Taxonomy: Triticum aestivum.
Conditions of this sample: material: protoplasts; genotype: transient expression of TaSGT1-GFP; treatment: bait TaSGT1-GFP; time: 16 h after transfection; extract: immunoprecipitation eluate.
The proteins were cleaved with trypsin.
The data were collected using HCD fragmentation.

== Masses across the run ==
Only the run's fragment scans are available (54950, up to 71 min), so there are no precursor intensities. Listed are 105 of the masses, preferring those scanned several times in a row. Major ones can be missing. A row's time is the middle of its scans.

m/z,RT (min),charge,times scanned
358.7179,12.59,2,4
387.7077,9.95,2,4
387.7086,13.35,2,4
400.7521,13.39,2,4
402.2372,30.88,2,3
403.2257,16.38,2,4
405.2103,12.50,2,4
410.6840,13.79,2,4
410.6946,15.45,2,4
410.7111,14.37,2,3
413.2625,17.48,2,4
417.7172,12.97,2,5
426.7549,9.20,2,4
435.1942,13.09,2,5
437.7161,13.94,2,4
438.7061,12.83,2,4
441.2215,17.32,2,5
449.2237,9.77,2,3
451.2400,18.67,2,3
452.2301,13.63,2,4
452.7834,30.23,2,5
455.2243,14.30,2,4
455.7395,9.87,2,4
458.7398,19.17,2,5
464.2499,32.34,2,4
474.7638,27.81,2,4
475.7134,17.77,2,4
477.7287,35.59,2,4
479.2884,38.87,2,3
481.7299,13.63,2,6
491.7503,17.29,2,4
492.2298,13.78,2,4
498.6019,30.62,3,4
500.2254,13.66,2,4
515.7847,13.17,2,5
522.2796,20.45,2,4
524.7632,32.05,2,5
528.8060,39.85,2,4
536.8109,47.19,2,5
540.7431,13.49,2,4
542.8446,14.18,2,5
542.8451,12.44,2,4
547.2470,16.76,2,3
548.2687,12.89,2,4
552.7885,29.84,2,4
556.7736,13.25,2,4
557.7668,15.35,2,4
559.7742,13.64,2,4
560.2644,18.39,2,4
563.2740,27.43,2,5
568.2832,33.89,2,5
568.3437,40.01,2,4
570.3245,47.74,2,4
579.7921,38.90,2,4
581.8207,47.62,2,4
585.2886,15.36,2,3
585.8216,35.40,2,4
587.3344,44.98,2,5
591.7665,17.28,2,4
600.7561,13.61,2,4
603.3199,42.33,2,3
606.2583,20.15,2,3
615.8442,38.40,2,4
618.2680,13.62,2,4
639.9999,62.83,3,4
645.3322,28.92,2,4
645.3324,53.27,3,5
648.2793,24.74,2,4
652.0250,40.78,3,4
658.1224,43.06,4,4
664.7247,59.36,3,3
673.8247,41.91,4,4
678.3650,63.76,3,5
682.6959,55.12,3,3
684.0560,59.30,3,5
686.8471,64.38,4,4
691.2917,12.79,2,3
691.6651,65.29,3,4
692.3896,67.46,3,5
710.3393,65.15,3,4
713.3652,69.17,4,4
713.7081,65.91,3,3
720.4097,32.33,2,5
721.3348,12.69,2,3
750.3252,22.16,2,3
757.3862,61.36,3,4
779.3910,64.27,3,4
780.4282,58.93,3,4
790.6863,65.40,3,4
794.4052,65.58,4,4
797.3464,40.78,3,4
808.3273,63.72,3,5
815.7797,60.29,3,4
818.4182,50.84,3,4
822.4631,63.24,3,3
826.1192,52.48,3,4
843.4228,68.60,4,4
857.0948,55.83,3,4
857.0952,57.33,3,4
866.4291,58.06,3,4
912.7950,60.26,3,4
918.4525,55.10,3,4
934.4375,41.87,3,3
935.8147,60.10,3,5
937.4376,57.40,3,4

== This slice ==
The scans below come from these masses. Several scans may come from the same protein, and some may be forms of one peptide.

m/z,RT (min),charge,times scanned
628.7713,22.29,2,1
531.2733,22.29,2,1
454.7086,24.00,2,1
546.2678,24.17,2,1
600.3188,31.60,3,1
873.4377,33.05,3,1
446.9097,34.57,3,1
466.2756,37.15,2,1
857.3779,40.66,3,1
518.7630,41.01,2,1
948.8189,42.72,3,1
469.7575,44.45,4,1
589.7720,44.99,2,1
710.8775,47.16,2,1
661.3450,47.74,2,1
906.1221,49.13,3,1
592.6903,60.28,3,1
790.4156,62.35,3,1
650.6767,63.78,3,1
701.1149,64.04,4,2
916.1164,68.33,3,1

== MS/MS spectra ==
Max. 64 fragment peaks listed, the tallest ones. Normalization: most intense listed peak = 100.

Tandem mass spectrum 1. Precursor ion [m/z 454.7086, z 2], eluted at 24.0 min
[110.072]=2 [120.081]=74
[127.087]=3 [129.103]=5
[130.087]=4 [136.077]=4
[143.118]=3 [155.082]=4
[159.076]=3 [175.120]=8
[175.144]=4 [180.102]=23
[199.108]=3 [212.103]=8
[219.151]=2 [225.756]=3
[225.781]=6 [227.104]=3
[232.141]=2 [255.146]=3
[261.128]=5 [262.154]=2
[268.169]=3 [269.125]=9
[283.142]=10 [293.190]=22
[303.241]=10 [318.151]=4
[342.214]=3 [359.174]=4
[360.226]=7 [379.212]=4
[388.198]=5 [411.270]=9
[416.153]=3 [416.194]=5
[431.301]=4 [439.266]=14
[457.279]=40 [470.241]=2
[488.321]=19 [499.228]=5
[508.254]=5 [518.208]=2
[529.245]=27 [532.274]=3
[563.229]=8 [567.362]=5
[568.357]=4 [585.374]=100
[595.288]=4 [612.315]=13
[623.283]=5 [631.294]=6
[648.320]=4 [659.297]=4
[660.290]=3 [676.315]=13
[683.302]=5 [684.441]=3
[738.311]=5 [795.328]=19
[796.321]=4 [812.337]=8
Rank 1: LGDDEFGR
Probability: 99%
Other candidates: n/a
Ion assignments:
- 120.081: imm(F)
- 143.118: a2
- 175.120: y1
- 232.141: y2
- 379.212: y3
- 508.254: y4
- 623.283: y5
- 738.311: y6
- 795.328: y7

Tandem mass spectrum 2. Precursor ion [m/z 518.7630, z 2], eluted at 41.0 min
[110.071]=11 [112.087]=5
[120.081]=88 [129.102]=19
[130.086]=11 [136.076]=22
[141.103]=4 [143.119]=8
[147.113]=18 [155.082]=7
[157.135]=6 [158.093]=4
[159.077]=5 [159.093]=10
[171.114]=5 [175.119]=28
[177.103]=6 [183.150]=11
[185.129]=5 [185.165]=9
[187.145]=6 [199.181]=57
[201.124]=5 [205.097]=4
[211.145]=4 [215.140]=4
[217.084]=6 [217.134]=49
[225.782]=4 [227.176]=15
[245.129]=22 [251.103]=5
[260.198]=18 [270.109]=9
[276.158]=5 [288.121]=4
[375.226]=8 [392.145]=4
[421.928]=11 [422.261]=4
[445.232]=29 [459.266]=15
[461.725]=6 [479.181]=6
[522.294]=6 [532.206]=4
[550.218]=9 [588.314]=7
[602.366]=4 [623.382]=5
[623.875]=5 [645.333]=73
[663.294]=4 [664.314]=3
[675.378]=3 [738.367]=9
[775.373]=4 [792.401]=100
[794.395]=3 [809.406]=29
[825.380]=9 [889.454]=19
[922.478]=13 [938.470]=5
Rank 1: FPFGENLGR
Probability: 99%
Other candidates: n/a
Ion assignments:
- 112.087: imm(R-NH3)
- 120.081: imm(F)
- 143.119: int(LG-CO)
- 158.093: y1-NH3
- 171.114: int(LG)
- 175.119: y1
- 177.103: int(FG-CO)
- 205.097: int(FG)
- 217.134: a2
- 245.129: b2
- 445.232: y8 2+
- 459.266: y4
- 588.314: y5
- 645.333: y6
- 775.373: y7-NH3
- 792.401: y7
- 889.454: y8
Probable co-eluting peptide: ILASEFDIK, charge 2, m/z 518.29; its peaks: y1 147.113, b2 227.176, y2 260.198, y3 375.226, y4 522.294, y6 738.367, y7 809.406

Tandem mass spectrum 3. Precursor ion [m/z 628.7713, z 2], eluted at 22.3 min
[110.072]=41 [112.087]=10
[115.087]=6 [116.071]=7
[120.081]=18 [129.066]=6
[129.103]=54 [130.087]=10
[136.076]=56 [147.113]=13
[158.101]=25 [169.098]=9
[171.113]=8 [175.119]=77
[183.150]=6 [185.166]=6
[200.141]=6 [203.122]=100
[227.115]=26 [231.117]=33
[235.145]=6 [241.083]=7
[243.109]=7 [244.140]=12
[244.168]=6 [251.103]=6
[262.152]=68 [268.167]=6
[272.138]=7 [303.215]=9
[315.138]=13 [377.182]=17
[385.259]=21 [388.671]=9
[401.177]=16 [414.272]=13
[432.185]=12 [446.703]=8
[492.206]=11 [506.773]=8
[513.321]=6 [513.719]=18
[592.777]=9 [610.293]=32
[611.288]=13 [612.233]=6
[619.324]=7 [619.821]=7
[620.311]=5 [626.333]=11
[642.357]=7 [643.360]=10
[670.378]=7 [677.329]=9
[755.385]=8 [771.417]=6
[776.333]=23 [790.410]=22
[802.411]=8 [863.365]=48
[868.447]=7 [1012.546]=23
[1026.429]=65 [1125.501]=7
Rank 1: MVYSFHDDSR
Probability: 99%
Other candidates: n/a
Ion assignments:
- 110.072: imm(H)
- 112.087: imm(R-NH3)
- 120.081: imm(F)
- 136.076: imm(Y)
- 175.119: y1
- 203.122: a2
- 231.117: b2
- 244.140: y2-H2O
- 251.103: int(YS)
- 262.152: y2
- 315.138: y5 2+
- 377.182: y3
- 388.671: y6 2+
- 432.185: y7 2+
- 492.206: y4
- 513.719: y8 2+
- 612.233: y5-NH3
- 776.333: y6
- 863.365: y7
- 1026.429: y8
- 1125.501: y9

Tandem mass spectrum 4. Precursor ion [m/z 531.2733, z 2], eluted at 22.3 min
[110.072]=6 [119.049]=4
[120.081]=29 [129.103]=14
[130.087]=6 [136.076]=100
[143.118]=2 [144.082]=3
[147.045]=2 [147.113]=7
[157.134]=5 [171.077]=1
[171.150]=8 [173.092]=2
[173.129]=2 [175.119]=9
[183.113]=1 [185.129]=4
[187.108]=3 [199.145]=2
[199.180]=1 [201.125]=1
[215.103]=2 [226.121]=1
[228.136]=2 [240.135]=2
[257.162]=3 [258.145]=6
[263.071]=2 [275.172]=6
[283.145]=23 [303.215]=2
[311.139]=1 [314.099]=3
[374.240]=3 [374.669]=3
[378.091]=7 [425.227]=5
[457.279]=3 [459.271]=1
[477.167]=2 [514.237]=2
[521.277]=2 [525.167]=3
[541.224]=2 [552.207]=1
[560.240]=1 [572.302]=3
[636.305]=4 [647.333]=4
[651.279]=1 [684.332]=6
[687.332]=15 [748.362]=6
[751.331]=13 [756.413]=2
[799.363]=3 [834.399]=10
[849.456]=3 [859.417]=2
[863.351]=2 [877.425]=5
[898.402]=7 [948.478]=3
Rank 1: LAETGMNVAR
Probability: 90%
Other candidates: n/a
Ion assignments:
- 157.134: a2
- 175.119: y1
- 185.129: b2
- 459.271: y4
- 647.333: y6
- 799.363: b8-NH3
- 859.417: y8-H2O
- 877.425: y8

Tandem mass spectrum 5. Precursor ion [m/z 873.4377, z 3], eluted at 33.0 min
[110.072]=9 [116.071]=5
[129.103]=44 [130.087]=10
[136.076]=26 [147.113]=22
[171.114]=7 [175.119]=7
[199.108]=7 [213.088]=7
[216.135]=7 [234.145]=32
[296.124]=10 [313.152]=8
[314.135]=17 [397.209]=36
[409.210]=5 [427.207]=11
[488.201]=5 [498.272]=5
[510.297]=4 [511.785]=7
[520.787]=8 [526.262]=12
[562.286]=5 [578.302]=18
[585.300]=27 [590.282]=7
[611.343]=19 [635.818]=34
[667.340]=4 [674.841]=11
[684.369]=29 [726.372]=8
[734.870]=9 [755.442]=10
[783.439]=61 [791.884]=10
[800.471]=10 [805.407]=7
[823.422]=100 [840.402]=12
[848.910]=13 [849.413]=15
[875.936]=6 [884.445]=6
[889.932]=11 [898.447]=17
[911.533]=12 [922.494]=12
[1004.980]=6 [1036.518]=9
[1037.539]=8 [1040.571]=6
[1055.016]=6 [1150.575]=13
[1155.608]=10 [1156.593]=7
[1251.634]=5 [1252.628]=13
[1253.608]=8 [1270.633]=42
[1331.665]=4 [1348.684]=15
Rank 1: IAREDVVKEDDPTNNVPDTIYSK
Probability: 99%
Other candidates: n/a
Ion assignments:
- 129.103: y1-H2O
- 130.087: y1-NH3
- 136.076: imm(Y)
- 147.113: y1
- 199.108: y3 2+
- 213.088: int(DP)
- 216.135: y2-H2O
- 234.145: y2
- 296.124: int(DPT-H2O)
- 313.152: int(PTN)
- 314.135: int(DPT)
- 397.209: y3
- 488.201: int(KEDD)
- 510.297: y4
- 511.785: b9-H2O 2+
- 520.787: b9 2+
- 526.262: int(PTNNV)
- 578.302: b10 2+
- 585.300: b5
- 590.282: int(PDTIY)
- 611.343: y5
- 635.818: b11 2+
- 667.340: b6-NH3
- 674.841: y12 2+
- 684.369: b6
- 726.372: y6
- 734.870: b13 2+
- 755.442: a7
- 783.439: b7
- 791.884: b14 2+
- 805.407: y7-H2O
- 823.422: y7
- 840.402: b15-NH3 2+
- 848.910: b15 2+
- 849.413: b15 2+ M+1
- 889.932: b16-NH3 2+
- 898.447: b16 2+
- 911.533: b8
- 922.494: y8
- 1040.571: b9
- 1055.016: b19 2+
- 1150.575: y10
- 1155.608: b10
- 1251.634: y11
- 1252.628: b11-H2O
- 1253.608: b11-NH3
- 1270.633: b11
- 1331.665: y12-NH3
- 1348.684: y12

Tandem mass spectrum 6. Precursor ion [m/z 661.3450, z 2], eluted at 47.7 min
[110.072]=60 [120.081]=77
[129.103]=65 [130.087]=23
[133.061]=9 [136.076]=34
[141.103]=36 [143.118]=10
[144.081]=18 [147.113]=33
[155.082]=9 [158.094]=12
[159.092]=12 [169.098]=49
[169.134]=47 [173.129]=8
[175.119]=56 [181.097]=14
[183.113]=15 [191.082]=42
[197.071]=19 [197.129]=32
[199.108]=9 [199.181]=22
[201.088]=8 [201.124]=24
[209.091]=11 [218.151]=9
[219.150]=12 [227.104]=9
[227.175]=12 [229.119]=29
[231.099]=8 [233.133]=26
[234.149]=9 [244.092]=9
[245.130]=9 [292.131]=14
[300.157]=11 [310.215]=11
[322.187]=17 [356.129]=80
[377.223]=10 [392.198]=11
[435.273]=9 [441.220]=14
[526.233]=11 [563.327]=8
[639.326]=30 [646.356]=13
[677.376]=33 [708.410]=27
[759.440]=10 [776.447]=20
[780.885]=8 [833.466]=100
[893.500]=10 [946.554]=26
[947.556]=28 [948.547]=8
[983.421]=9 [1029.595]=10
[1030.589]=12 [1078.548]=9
Rank 1: LDAENAPFFVAK
Probability: 99%
Other candidates: n/a
Ion assignments:
- 120.081: imm(F)
- 129.103: y1-H2O
- 130.087: y1-NH3
- 147.113: y1
- 201.124: a2
- 218.151: y2
- 229.119: b2
- 300.157: b3
- 708.410: y6

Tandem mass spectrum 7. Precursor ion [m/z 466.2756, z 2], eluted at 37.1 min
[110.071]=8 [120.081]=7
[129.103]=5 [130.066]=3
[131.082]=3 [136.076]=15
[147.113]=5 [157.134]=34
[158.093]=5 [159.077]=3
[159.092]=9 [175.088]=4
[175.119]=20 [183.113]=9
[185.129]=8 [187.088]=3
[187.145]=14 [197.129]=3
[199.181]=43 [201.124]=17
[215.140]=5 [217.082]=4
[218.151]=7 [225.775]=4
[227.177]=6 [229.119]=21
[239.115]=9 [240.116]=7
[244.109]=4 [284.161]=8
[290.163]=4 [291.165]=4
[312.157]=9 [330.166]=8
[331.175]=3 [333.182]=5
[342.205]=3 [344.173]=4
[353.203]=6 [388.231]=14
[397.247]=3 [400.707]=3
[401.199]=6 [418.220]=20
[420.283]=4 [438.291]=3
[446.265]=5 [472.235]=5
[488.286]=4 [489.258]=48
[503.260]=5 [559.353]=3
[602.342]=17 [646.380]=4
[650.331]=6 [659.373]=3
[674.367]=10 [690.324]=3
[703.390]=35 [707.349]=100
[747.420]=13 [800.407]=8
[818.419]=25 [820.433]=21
Rank 1: AITSLLDAK
Probability: 90%
Other candidates: n/a
Ion assignments:
- 129.103: y1-H2O
- 147.113: y1
- 157.134: a2
- 185.129: b2
- 201.124: y2-NH3
- 218.151: y2
- 333.182: y3
- 446.265: y4
- 559.353: y5
- 646.380: y6
- 747.420: y7
Probable co-eluting peptide: IIGFDNVR, charge 2, m/z 467.26; its peaks: y1 175.119, b2 227.177, y3 388.231, y4 503.260, y5 650.331, y6 707.349, y7 820.433

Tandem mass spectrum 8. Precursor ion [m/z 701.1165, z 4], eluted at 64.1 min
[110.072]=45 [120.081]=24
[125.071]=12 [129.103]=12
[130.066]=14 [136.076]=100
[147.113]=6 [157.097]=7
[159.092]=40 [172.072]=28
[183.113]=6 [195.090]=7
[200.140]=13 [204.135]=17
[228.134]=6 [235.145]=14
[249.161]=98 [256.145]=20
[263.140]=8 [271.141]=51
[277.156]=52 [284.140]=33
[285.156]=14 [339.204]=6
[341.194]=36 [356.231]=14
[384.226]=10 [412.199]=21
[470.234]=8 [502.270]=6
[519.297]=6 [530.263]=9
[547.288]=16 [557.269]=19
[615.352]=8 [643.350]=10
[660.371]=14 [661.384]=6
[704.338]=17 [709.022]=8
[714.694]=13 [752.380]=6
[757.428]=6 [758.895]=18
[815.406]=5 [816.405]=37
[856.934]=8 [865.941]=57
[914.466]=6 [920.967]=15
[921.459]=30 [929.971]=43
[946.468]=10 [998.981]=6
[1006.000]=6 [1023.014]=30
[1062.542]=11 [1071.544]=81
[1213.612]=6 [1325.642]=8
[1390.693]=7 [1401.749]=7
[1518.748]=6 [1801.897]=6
Rank 1: IYVGNLPWQVDDSRLVELFSEHGK
Probability: 90%
Other candidates: n/a
Ion assignments:
- 110.072: imm(H)
- 120.081: imm(F)
- 129.103: y1-H2O
- 136.076: imm(Y)
- 147.113: y1
- 157.097: int(VG)
- 159.092: imm(W)
- 172.072: int(GN)
- 195.090: int(HG)
- 200.140: int(NL-CO)
- 204.135: y2
- 228.134: int(NL)
- 235.145: int(YV-CO)
- 249.161: a2
- 256.145: int(PW-CO)
- 263.140: int(YV)
- 271.141: int(VGN)
- 277.156: b2
- 284.140: int(PW)
- 285.156: int(GNL)
- 341.194: y3
- 384.226: int(VGNL)
- 412.199: int(PWQ)
- 470.234: y4
- 519.297: a5
- 530.263: b5-NH3
- 547.288: b5
- 557.269: y5
- 643.350: b6-NH3
- 660.371: b6
- 704.338: y6
- 714.694: y18 3+
- 757.428: b7
- 758.895: y13 2+
- 816.405: y14 2+
- 856.934: y15-H2O 2+
- 865.941: y15 2+
- 920.967: y16-H2O 2+
- 921.459: y16-NH3 2+
- 929.971: y16 2+
- 946.468: y8
- 1023.014: y17 2+
- 1062.542: y18-H2O 2+
- 1213.612: y21 2+
- 1401.749: y12

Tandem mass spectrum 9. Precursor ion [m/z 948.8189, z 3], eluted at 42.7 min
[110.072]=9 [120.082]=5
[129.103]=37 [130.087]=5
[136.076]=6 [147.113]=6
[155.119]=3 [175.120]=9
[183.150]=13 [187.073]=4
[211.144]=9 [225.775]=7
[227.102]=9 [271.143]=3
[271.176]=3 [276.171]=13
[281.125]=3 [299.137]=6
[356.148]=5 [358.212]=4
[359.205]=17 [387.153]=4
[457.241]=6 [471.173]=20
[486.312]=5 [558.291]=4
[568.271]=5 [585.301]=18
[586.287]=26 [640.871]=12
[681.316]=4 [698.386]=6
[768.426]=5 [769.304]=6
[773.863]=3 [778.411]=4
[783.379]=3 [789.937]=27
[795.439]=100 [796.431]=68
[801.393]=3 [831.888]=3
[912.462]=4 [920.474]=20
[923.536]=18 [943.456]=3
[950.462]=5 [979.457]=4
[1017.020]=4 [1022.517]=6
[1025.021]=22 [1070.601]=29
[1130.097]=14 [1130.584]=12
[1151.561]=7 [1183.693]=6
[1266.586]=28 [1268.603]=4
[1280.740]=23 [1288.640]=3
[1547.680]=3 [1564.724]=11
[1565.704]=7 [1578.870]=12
Rank 1: KAAGEEPLPEEDPSNPIFKPLPEPSR
Probability: 99%
Other candidates: n/a
Ion assignments:
- 120.082: imm(F)
- 175.120: y1
- 183.150: int(PL-CO)
- 187.073: int(GE)
- 211.144: int(PL)
- 227.102: int(EP)
- 271.176: b3
- 276.171: int(FK)
- 281.125: int(PSN-H2O)
- 299.137: int(PSN)
- 356.148: int(EEP)
- 358.212: int(PIF)
- 359.205: y3
- 387.153: int(AGEE)
- 457.241: b5
- 471.173: int(PEED)
- 486.312: int(PIFK)
- 558.291: a6
- 568.271: b6-H2O
- 585.301: y5
- 586.287: b6
- 640.871: y11 2+
- 681.316: int(PLPEED)
- 698.386: y6
- 768.426: a8
- 773.863: b15-H2O 2+
- 778.411: b8-H2O
- 789.937: y14 2+
- 795.439: y7
- 796.431: b8
- 923.536: y8
- 1022.517: b10
- 1025.021: y18 2+
- 1070.601: y9
- 1130.097: y20 2+
- 1130.584: b21 2+
- 1151.561: b11
- 1183.693: y10
- 1266.586: b12
- 1280.740: y11
- 1547.680: b15-NH3
- 1564.724: b15
- 1578.870: y14

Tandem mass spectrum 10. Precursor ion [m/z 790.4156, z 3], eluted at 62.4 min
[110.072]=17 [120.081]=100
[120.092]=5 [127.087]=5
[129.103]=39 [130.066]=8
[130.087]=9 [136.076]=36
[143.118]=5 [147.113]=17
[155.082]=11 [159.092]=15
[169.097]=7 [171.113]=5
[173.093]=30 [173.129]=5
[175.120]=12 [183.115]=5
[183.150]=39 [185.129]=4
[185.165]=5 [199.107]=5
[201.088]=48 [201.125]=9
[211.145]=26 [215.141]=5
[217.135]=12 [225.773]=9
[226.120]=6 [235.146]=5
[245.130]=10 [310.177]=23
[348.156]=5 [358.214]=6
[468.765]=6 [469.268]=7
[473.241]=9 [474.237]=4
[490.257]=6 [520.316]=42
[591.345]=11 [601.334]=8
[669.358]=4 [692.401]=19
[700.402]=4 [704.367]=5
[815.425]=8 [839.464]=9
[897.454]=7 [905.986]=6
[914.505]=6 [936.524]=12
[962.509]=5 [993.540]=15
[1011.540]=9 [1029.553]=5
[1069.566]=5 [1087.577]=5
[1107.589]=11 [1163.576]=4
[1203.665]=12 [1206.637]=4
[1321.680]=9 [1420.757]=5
Rank 1: AEFPIFDKVDVNGPFTAPIYK as its M+1 isotope
Probability: 99%
Other candidates: n/a
Ion assignments:
- 120.081: imm(F)
- 127.087: int(GP-CO)
- 129.103: y1-H2O
- 130.087: y1-NH3
- 136.076: imm(Y)
- 147.113: y1
- 155.082: int(GP)
- 169.097: int(AP)
- 173.093: a2
- 183.150: int(PI-CO)
- 201.088: b2
- 211.145: int(PI)
- 217.135: int(FP-CO)
- 245.130: int(FP)
- 310.177: y2
- 348.156: b3
- 358.214: int(FPI)
- 468.765: y8 2+
- 469.268: y8 2+ M+1
- 473.241: int(PIFD)
- 520.316: y4
- 591.345: y5
- 601.334: int(PIFDK)
- 692.401: y6
- 700.402: int(PIFDKV)
- 839.464: y7
- 897.454: y16-NH3 2+
- 905.986: y16 2+
- 936.524: y8
- 962.509: y17 2+
- 993.540: y9
- 1029.553: b9-H2O
- 1107.589: y10
- 1206.637: y11
- 1321.680: y12
- 1420.757: y13

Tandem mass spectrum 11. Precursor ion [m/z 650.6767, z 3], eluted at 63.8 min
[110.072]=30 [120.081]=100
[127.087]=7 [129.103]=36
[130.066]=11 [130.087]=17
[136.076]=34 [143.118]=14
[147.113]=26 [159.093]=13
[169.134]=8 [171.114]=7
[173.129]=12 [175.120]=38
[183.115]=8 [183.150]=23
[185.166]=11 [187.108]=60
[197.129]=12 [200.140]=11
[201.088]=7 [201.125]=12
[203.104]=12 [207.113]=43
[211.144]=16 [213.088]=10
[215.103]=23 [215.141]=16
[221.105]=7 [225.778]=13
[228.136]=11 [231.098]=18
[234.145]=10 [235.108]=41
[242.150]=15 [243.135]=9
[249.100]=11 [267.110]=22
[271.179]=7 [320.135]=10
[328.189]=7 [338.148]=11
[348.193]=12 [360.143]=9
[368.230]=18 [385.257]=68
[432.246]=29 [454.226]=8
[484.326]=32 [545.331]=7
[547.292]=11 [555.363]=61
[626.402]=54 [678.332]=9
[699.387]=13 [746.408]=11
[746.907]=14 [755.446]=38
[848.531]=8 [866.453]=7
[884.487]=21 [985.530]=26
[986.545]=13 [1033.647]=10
Rank 1: SFLQAMSTVTEEAAVPLR
Probability: 90%
Other candidates: n/a
Ion assignments:
- 120.081: imm(F)
- 143.118: int(AV-CO)
- 169.134: int(VP-CO)
- 171.114: int(AV)
- 173.129: int(TV-CO)
- 175.120: y1
- 183.115: int(TV-H2O)
- 183.150: int(PL-CO)
- 197.129: int(VP)
- 201.088: int(EA)
- 201.125: int(TV)
- 203.104: int(TE-CO)
- 207.113: a2
- 211.144: int(PL)
- 213.088: int(TE-H2O)
- 231.098: int(TE)
- 235.108: b2
- 242.150: int(LQ)
- 271.179: y2-NH3
- 348.193: b3
- 360.143: int(TEE)
- 368.230: y3-NH3
- 385.257: y3
- 484.326: y4
- 547.292: b5
- 555.363: y5
- 626.402: y6
- 678.332: b6
- 755.446: y7
- 884.487: y8
- 985.530: y9

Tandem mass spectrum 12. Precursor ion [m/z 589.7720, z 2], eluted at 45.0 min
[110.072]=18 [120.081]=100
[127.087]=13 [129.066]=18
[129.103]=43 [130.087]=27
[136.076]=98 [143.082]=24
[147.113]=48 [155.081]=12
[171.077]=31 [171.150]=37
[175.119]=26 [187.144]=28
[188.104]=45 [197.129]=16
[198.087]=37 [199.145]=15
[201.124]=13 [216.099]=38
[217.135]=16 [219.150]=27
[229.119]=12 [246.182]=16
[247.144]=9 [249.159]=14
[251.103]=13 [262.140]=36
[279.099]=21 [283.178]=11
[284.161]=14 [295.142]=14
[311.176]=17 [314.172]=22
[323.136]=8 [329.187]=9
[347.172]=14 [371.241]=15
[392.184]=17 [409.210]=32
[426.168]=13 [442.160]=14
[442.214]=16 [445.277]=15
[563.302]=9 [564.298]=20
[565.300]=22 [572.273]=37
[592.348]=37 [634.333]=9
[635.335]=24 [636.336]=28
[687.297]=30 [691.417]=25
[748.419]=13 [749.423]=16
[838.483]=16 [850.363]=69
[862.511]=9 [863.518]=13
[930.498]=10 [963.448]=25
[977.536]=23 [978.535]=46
Rank 1: NTIYDYFDK
Probability: 99%
Other candidates: n/a
Ion assignments:
- 120.081: imm(F)
- 129.103: y1-H2O
- 130.087: y1-NH3
- 136.076: imm(Y)
- 147.113: y1
- 188.104: a2
- 198.087: b2-H2O
- 216.099: b2
- 251.103: int(YD-CO)
- 262.140: y2
- 279.099: int(YD)
- 311.176: b3-H2O
- 392.184: y3-NH3
- 409.210: y3
- 426.168: int(DYF)
- 442.160: int(YDY)
- 572.273: y4
- 687.297: y5
- 850.363: y6
- 963.448: y7

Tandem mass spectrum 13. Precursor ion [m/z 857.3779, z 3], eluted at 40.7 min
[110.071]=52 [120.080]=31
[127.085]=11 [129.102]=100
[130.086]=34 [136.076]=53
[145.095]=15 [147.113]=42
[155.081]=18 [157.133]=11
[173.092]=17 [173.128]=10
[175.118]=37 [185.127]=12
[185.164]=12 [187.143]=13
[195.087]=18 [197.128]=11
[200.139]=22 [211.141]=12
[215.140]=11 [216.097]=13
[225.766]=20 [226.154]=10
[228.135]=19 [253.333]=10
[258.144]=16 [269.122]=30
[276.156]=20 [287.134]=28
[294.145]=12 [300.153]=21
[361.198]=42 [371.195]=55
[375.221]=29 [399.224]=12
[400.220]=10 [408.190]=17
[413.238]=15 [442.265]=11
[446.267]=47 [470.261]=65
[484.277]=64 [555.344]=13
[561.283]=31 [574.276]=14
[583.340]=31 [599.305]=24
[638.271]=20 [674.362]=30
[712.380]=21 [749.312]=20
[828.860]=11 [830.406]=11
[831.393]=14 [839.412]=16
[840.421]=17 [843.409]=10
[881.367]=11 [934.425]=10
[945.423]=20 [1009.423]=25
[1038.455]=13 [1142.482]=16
Rank 1: ATNIDDVDKTMDEINEQTENM[+15.9949]K
Probability: 90%
Other candidates: n/a
Ion assignments:
- 129.102: y1-H2O
- 130.086: y1-NH3
- 145.095: a2
- 147.113: y1
- 155.081: b2-H2O
- 173.092: b2
- 269.122: y4 2+
- 287.134: b3
- 294.145: y2
- 400.220: b4
- 408.190: y3
- 638.271: y5
- 749.312: y12 2+
- 945.423: y8-CH4SO
- 1009.423: y8
- 1142.482: y19 2+

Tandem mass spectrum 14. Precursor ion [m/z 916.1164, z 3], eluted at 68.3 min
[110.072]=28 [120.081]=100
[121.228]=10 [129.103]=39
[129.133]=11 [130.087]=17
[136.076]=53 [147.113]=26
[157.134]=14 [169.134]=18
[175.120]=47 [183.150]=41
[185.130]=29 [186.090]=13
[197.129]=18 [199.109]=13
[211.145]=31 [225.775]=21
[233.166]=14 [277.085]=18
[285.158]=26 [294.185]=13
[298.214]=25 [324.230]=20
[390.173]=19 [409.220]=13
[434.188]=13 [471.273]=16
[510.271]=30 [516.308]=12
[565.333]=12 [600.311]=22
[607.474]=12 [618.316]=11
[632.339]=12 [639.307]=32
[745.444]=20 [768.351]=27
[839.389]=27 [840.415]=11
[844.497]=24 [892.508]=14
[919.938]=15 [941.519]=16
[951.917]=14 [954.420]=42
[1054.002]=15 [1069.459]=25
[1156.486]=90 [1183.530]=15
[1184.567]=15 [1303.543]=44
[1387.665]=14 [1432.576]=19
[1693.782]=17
Rank 1: LALYQGVVPILM[+15.9949]EFSDDAEETFSR
Probability: 99%
Other candidates: n/a
Ion assignments:
- 120.081: imm(F)
- 136.076: imm(Y)
- 157.134: a2
- 169.134: int(VP-CO)
- 175.120: y1
- 183.150: int(PI-CO)
- 185.130: b2
- 197.129: int(VP)
- 211.145: int(PI)
- 277.085: int(M[+15.9949]E)
- 285.158: int(QGV)
- 298.214: b3
- 324.230: int(PIL)
- 390.173: int(LM[+15.9949]E)
- 409.220: y3
- 510.271: y4
- 600.311: int(PILM[+15.9949]E)
- 639.307: y5
- 768.351: y6
- 839.389: y7
- 844.497: b8
- 951.917: y16 2+
- 954.420: y8
- 1069.459: y9
- 1156.486: y10
- 1303.543: y11
- 1432.576: y12

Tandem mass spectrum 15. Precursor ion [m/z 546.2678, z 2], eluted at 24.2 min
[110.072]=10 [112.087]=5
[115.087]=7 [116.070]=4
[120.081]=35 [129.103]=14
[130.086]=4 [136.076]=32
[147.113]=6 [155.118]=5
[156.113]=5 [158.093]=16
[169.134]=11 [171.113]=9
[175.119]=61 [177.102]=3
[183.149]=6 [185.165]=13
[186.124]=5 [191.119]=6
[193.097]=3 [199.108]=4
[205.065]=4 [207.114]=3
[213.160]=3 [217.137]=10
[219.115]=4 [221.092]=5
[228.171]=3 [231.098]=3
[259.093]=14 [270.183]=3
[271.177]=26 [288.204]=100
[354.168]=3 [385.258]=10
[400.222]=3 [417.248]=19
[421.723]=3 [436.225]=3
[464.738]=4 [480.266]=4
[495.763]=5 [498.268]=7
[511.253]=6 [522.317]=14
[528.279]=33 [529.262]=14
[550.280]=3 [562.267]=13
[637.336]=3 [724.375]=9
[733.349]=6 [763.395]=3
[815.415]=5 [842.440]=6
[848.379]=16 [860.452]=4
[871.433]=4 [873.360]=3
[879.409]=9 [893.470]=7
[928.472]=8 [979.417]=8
Rank 1: YGFSDHPLR
Probability: 99%
Other candidates: n/a
Ion assignments:
- 110.072: imm(H)
- 112.087: imm(R-NH3)
- 120.081: imm(F)
- 136.076: imm(Y)
- 158.093: y1-NH3
- 175.119: y1
- 193.097: a2
- 221.092: b2
- 271.177: y2-NH3
- 288.204: y2
- 385.258: y3
- 436.225: y7 2+
- 464.738: y8 2+
- 522.317: y4
- 637.336: y5
- 724.375: y6
- 871.433: y7
- 928.472: y8

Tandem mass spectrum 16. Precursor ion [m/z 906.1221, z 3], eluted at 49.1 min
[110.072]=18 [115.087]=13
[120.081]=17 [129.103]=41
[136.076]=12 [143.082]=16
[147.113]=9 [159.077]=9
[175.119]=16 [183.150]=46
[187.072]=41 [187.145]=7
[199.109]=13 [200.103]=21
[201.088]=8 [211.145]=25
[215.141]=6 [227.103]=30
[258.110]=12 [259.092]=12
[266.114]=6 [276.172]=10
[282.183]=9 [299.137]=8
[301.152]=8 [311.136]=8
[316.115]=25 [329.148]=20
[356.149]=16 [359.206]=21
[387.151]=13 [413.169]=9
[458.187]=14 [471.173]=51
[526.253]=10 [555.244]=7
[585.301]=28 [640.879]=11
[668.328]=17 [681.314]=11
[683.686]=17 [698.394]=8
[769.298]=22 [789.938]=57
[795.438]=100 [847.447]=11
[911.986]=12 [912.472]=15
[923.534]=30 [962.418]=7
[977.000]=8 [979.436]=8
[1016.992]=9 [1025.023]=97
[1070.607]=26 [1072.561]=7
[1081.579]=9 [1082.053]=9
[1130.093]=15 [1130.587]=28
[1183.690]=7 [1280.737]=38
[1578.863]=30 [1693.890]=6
Relative to scan 9, this peptide measures about 128.09 Da lighter. The peaks in common include that scan's y9, y10, y11, y11 2+, y14, y14 2+, y18 2+ and y20 2+. Moved by the same mass: that scan's b3 to 143.082 (b2 here), b5 to 329.148 (b4 here), b6 to 458.187 (b5 here), b8 to 668.328 (b7 here).
Rank 1: AAGEEPLPEEDPSNPIFKPLPEPSR
Probability: 99%
Other candidates: n/a
Ion assignments:
- 115.087: a2
- 120.081: imm(F)
- 143.082: b2
- 159.077: int(GE-CO)
- 175.119: y1
- 183.150: int(PL-CO)
- 187.072: int(GE)
- 199.109: int(EP-CO)
- 200.103: b3
- 211.145: int(PL)
- 227.103: int(EP)
- 258.110: int(AGE)
- 259.092: int(EE)
- 276.172: int(FK)
- 299.137: int(PSN)
- 301.152: a4
- 311.136: b4-H2O
- 316.115: int(GEE)
- 329.148: b4
- 356.149: int(EEP)
- 359.206: y3
- 387.151: int(AGEE)
- 413.169: int(GEEP)
- 458.187: b5
- 471.173: int(PEED)
- 555.244: b6
- 585.301: y5
- 640.879: y11 2+
- 668.328: b7
- 681.314: int(PLPEED)
- 698.394: y6
- 789.938: y14 2+
- 795.438: y7
- 847.447: y15 2+
- 911.986: y16 2+
- 923.534: y8
- 1025.023: y18 2+
- 1070.607: y9
- 1072.561: y19-H2O 2+
- 1081.579: y19 2+
- 1130.093: y20 2+
- 1130.587: y20 2+ M+1
- 1183.690: y10
- 1280.737: y11
- 1578.863: y14
- 1693.890: y15

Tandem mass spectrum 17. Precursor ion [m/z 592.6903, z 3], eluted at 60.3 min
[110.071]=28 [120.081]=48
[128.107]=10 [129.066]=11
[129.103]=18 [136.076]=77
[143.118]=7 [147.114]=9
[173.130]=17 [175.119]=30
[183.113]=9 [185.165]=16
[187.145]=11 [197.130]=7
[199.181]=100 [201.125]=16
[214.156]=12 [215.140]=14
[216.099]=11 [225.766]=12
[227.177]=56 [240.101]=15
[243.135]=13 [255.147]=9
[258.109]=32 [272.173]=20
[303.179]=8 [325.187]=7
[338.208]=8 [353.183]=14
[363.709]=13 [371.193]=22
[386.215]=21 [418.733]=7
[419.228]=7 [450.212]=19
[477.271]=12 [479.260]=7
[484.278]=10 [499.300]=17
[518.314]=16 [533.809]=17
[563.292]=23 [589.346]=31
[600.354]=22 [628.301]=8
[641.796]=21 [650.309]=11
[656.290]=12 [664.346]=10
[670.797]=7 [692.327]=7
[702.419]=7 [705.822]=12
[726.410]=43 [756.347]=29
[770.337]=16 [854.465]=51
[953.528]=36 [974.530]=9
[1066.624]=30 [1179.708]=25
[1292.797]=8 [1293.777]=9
Rank 1: LLEQILLVQHAFVPR
Probability: 99%
Other candidates: n/a
Ion assignments:
- 110.071: imm(H)
- 120.081: imm(F)
- 175.119: y1
- 197.130: int(VP)
- 199.181: a2
- 215.140: int(LE-CO)
- 227.177: b2
- 240.101: int(EQ-H2O)
- 243.135: int(LE)
- 255.147: y2-NH3
- 258.109: int(EQ)
- 272.173: y2
- 338.208: b3-H2O
- 353.183: int(LEQ-H2O)
- 363.709: y6 2+
- 371.193: int(LEQ)
- 419.228: y7-NH3 2+
- 477.271: y8 2+
- 484.278: b4
- 518.314: y4
- 533.809: y9 2+
- 589.346: y5
- 702.419: y12-NH3 2+
- 726.410: y6
- 854.465: y7
- 953.528: y8
- 1066.624: y9
- 1179.708: y10
- 1292.797: y11

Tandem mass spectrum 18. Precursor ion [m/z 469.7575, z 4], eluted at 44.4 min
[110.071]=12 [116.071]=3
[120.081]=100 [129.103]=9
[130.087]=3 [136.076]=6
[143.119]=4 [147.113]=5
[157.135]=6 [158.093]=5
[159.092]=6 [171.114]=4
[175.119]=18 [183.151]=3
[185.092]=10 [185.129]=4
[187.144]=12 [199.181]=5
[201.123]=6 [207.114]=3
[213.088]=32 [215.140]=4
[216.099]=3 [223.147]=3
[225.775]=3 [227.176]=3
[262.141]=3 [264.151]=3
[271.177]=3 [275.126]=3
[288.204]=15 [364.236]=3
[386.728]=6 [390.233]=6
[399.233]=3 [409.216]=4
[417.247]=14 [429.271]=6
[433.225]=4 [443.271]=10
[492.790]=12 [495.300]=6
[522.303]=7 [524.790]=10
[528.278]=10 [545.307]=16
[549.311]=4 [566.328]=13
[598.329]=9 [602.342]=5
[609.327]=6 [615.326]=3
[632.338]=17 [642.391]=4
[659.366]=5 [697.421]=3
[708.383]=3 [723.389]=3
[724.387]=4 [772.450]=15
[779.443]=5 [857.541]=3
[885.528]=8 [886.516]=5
Rank 1: ILHHTIGLPDFSQELR
Probability: 70%
Other candidates: ILHHTIGIPDFSQELR, probability 30%
Mass alone cannot separate the I and L versions.
Ion assignments for the leading candidate:
- 110.071: imm(H)
- 120.081: imm(F)
- 143.119: int(IG-CO)
- 158.093: y1-NH3
- 171.114: int(IG)
- 175.119: y1
- 185.092: int(PD-CO)
- 187.144: int(TI-CO)
- 199.181: a2
- 213.088: int(PD)
- 215.140: int(TI)
- 216.099: int(SQ)
- 227.176: b2
- 264.151: y4-H2O 2+
- 271.177: y2-NH3
- 275.126: int(HH)
- 288.204: y2
- 364.236: b3
- 386.728: b7 2+
- 399.233: y3-H2O
- 417.247: y3
- 443.271: b8 2+
- 528.278: y4-NH3
- 545.307: y4
- 549.311: b10 2+
- 602.342: b5
- 632.338: y5
- 697.421: b6-H2O
- 772.450: b7
- 857.541: a8
- 885.528: b8

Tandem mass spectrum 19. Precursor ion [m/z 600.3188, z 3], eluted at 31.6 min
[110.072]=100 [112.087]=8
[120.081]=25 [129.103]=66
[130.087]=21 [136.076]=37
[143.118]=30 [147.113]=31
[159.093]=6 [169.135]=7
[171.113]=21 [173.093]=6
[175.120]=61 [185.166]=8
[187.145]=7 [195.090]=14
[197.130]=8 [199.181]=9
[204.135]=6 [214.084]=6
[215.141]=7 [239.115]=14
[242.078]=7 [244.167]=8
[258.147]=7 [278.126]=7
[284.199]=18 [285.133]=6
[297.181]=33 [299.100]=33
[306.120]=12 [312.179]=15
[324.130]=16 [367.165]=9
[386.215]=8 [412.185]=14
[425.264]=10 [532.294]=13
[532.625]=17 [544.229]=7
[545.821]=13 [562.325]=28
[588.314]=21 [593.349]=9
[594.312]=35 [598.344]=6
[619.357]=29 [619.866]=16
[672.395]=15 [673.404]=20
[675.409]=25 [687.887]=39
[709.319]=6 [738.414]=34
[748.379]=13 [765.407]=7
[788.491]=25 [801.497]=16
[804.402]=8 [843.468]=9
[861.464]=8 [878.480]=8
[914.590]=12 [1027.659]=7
Rank 1: EGHTHFLVIGDVYRR
Probability: 99%
Other candidates: n/a
Ion assignments:
- 110.072: imm(H)
- 112.087: imm(R-NH3)
- 120.081: imm(F)
- 136.076: imm(Y)
- 143.118: int(IG-CO)
- 171.113: int(IG)
- 175.120: y1
- 195.090: int(GH)
- 239.115: int(HT)
- 285.133: int(HF)
- 297.181: y4 2+
- 306.120: b3-H2O
- 324.130: b3
- 544.229: b5-H2O
- 545.821: y9 2+
- 593.349: y4
- 594.312: precursor-H2O 3+
- 619.357: y10 2+
- 687.887: y11 2+
- 709.319: b6
- 738.414: y12 2+
- 748.379: y6-NH3
- 765.407: y6
- 804.402: b14-NH3 2+
- 861.464: y7-NH3
- 878.480: y7

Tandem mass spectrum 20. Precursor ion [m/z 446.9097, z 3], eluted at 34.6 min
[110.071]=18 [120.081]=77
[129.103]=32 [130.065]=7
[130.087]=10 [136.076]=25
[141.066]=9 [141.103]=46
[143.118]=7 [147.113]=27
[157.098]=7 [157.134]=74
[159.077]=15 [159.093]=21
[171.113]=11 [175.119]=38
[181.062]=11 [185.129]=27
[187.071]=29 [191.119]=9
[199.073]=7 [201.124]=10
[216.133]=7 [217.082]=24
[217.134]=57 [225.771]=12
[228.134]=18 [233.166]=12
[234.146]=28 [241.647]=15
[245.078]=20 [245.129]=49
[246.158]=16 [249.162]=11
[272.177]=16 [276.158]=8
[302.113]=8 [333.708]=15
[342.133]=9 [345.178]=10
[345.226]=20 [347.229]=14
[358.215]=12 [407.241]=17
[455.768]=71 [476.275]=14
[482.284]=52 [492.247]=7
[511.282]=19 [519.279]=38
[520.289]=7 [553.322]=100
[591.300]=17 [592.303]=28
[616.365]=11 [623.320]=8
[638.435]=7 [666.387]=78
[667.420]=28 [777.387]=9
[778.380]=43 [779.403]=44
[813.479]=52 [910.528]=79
Rank 1: IADEPFLAHVAR
Probability: 99%
Other candidates: n/a
Ion assignments:
- 110.071: imm(H)
- 120.081: imm(F)
- 143.118: int(VA-CO)
- 157.134: a2
- 159.077: int(AD-CO)
- 171.113: int(VA)
- 175.119: y1
- 185.129: b2
- 187.071: int(AD)
- 217.082: int(DE-CO)
- 217.134: int(PF-CO)
- 241.647: y4 2+
- 245.078: int(DE)
- 245.129: int(PF)
- 246.158: y2
- 333.708: y6 2+
- 342.133: int(DEP)
- 345.226: y3
- 358.215: int(PFL)
- 407.241: y7 2+
- 455.768: y8 2+
- 482.284: y4
- 511.282: y9-H2O 2+
- 520.289: y9 2+
- 553.322: y5
- 813.479: y7
- 910.528: y8

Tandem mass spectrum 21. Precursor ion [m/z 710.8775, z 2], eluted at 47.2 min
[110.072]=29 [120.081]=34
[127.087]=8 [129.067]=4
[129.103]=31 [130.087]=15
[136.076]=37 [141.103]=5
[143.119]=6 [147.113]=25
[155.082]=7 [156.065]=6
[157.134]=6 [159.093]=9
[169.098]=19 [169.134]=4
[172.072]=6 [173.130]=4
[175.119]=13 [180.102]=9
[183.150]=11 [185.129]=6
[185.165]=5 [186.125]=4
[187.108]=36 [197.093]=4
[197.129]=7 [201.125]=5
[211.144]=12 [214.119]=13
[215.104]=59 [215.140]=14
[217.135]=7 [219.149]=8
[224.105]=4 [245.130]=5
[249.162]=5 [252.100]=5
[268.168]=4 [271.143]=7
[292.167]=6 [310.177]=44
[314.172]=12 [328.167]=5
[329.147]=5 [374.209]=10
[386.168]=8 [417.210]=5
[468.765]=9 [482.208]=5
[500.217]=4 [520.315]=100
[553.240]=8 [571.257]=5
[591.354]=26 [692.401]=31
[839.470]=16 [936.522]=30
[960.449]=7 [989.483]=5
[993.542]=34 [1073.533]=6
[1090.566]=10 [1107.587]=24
Rank 1: VDVNGPFTAPIYK
Probability: 99%
Other candidates: n/a
Ion assignments:
- 120.081: imm(F)
- 127.087: int(GP-CO)
- 129.103: y1-H2O
- 130.087: y1-NH3
- 136.076: imm(Y)
- 141.103: int(AP-CO)
- 147.113: y1
- 155.082: int(GP)
- 169.098: int(AP)
- 172.072: int(NG)
- 183.150: int(PI-CO)
- 186.125: int(VN-CO)
- 187.108: a2
- 197.093: b2-H2O
- 211.144: int(PI)
- 214.119: int(VN)
- 215.104: b2
- 217.135: int(PF-CO)
- 245.130: int(PF)
- 271.143: int(VNG)
- 292.167: y2-H2O
- 310.177: y2
- 314.172: b3
- 329.147: int(DVN)
- 374.209: int(PIY)
- 386.168: int(DVNG)
- 468.765: y8 2+
- 520.315: y4
- 591.354: y5
- 692.401: y6
- 839.470: y7
- 936.522: y8
- 993.542: y9
- 1090.566: y10-NH3
- 1107.587: y10

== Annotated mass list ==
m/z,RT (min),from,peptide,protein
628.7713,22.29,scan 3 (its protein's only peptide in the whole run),MVYSFHDDSR,Eukaryotic translation initiation factor isoform 4E-2 (Q03389) (rests on one peptide)
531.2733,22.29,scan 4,LAETGMNVAR,Pyruvate kinase (A0A3B5ZV09)
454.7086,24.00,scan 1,LGDDEFGR,fructokinase (A0A9R1FNJ6)
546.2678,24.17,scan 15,YGFSDHPLR,Sulfotransferase (A0A9R1J6J3)
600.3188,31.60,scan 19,EGHTHFLVIGDVYRR,phenylalanine--tRNA ligase (A0A3B6KEB8)
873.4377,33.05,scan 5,IAREDVVKEDDPTNNVPDTIYSK,phenylalanine--tRNA ligase (A0A3B6KEB8)
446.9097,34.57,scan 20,IADEPFLAHVAR,mitogen-activated protein kinase kinase (A0A3B6TFK2)
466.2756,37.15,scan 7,AITSLLDAK,Pyruvate kinase (A0A3B5ZV09)
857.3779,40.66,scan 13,ATNIDDVDKTMDEINEQTENM[+15.9949]K,-
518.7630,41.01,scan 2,FPFGENLGR,mitogen-activated protein kinase kinase (A0A3B6TFK2)
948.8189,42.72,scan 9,KAAGEEPLPEEDPSNPIFKPLPEPSR,Eukaryotic translation initiation factor 3 subunit H (A0A3B6C6A6)
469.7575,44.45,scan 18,ILHHTIGLPDFSQELR (I or L uncertain),-
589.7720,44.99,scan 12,NTIYDYFDK,phenylalanine--tRNA ligase (A0A3B6KEB8)
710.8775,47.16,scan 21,VDVNGPFTAPIYK,Glutathione peroxidase (A0A3B6REL4)
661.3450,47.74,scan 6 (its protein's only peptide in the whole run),LDAENAPFFVAK,Thioredoxin domain-containing protein (A0A3B6SCG1) (rests on one peptide)
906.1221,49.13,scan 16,AAGEEPLPEEDPSNPIFKPLPEPSR,Eukaryotic translation initiation factor 3 subunit H (A0A3B6C6A6)
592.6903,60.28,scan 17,LLEQILLVQHAFVPR,Sulfotransferase (A0A9R1J6J3)
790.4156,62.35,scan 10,AEFPIFDKVDVNGPFTAPIYK as its M+1 isotope,Glutathione peroxidase (A0A3B6REL4)
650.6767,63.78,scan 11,SFLQAMSTVTEEAAVPLR,Eukaryotic translation initiation factor 3 subunit H (A0A3B6C6A6)
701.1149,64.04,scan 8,IYVGNLPWQVDDSRLVELFSEHGK,RRM domain-containing protein (A0A3B6LSH6)
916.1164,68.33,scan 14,LALYQGVVPILM[+15.9949]EFSDDAEETFSR,Pyruvate kinase (A0A3B5ZV09)

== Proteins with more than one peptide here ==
- Scans 2 and 20: 2 peptides of mitogen-activated protein kinase kinase (LOC123167304, A0A3B6TFK2). These scans cover residues 165-176 and 272-280 of its 349 residues.
- Scans 4, 7 and 14: 3 peptides of Pyruvate kinase (LOC123181626, A0A3B5ZV09). These scans cover residues 105-114 and 499-531 of its 565 residues.
- Scans 5, 12 and 19: 3 peptides of phenylalanine--tRNA ligase (LOC123102644, A0A3B6KEB8). These scans cover residues 82-104, 122-130 and 192-206 of its 448 residues.
- Scans 9, 11 and 16: 3 peptides of Eukaryotic translation initiation factor 3 subunit H (A0A3B6C6A6). These scans cover residues 12-29 and 281-306 of its 343 residues.
- Scans 10 and 21: 2 peptides of Glutathione peroxidase (LOC123151337, A0A3B6REL4). These scans cover residues 157-177 of its 229 residues.
- Scans 15 and 17: 2 peptides of Sulfotransferase (CFC21_021167, A0A9R1J6J3). These scans cover residues 63-77 and 107-115 of its 340 residues.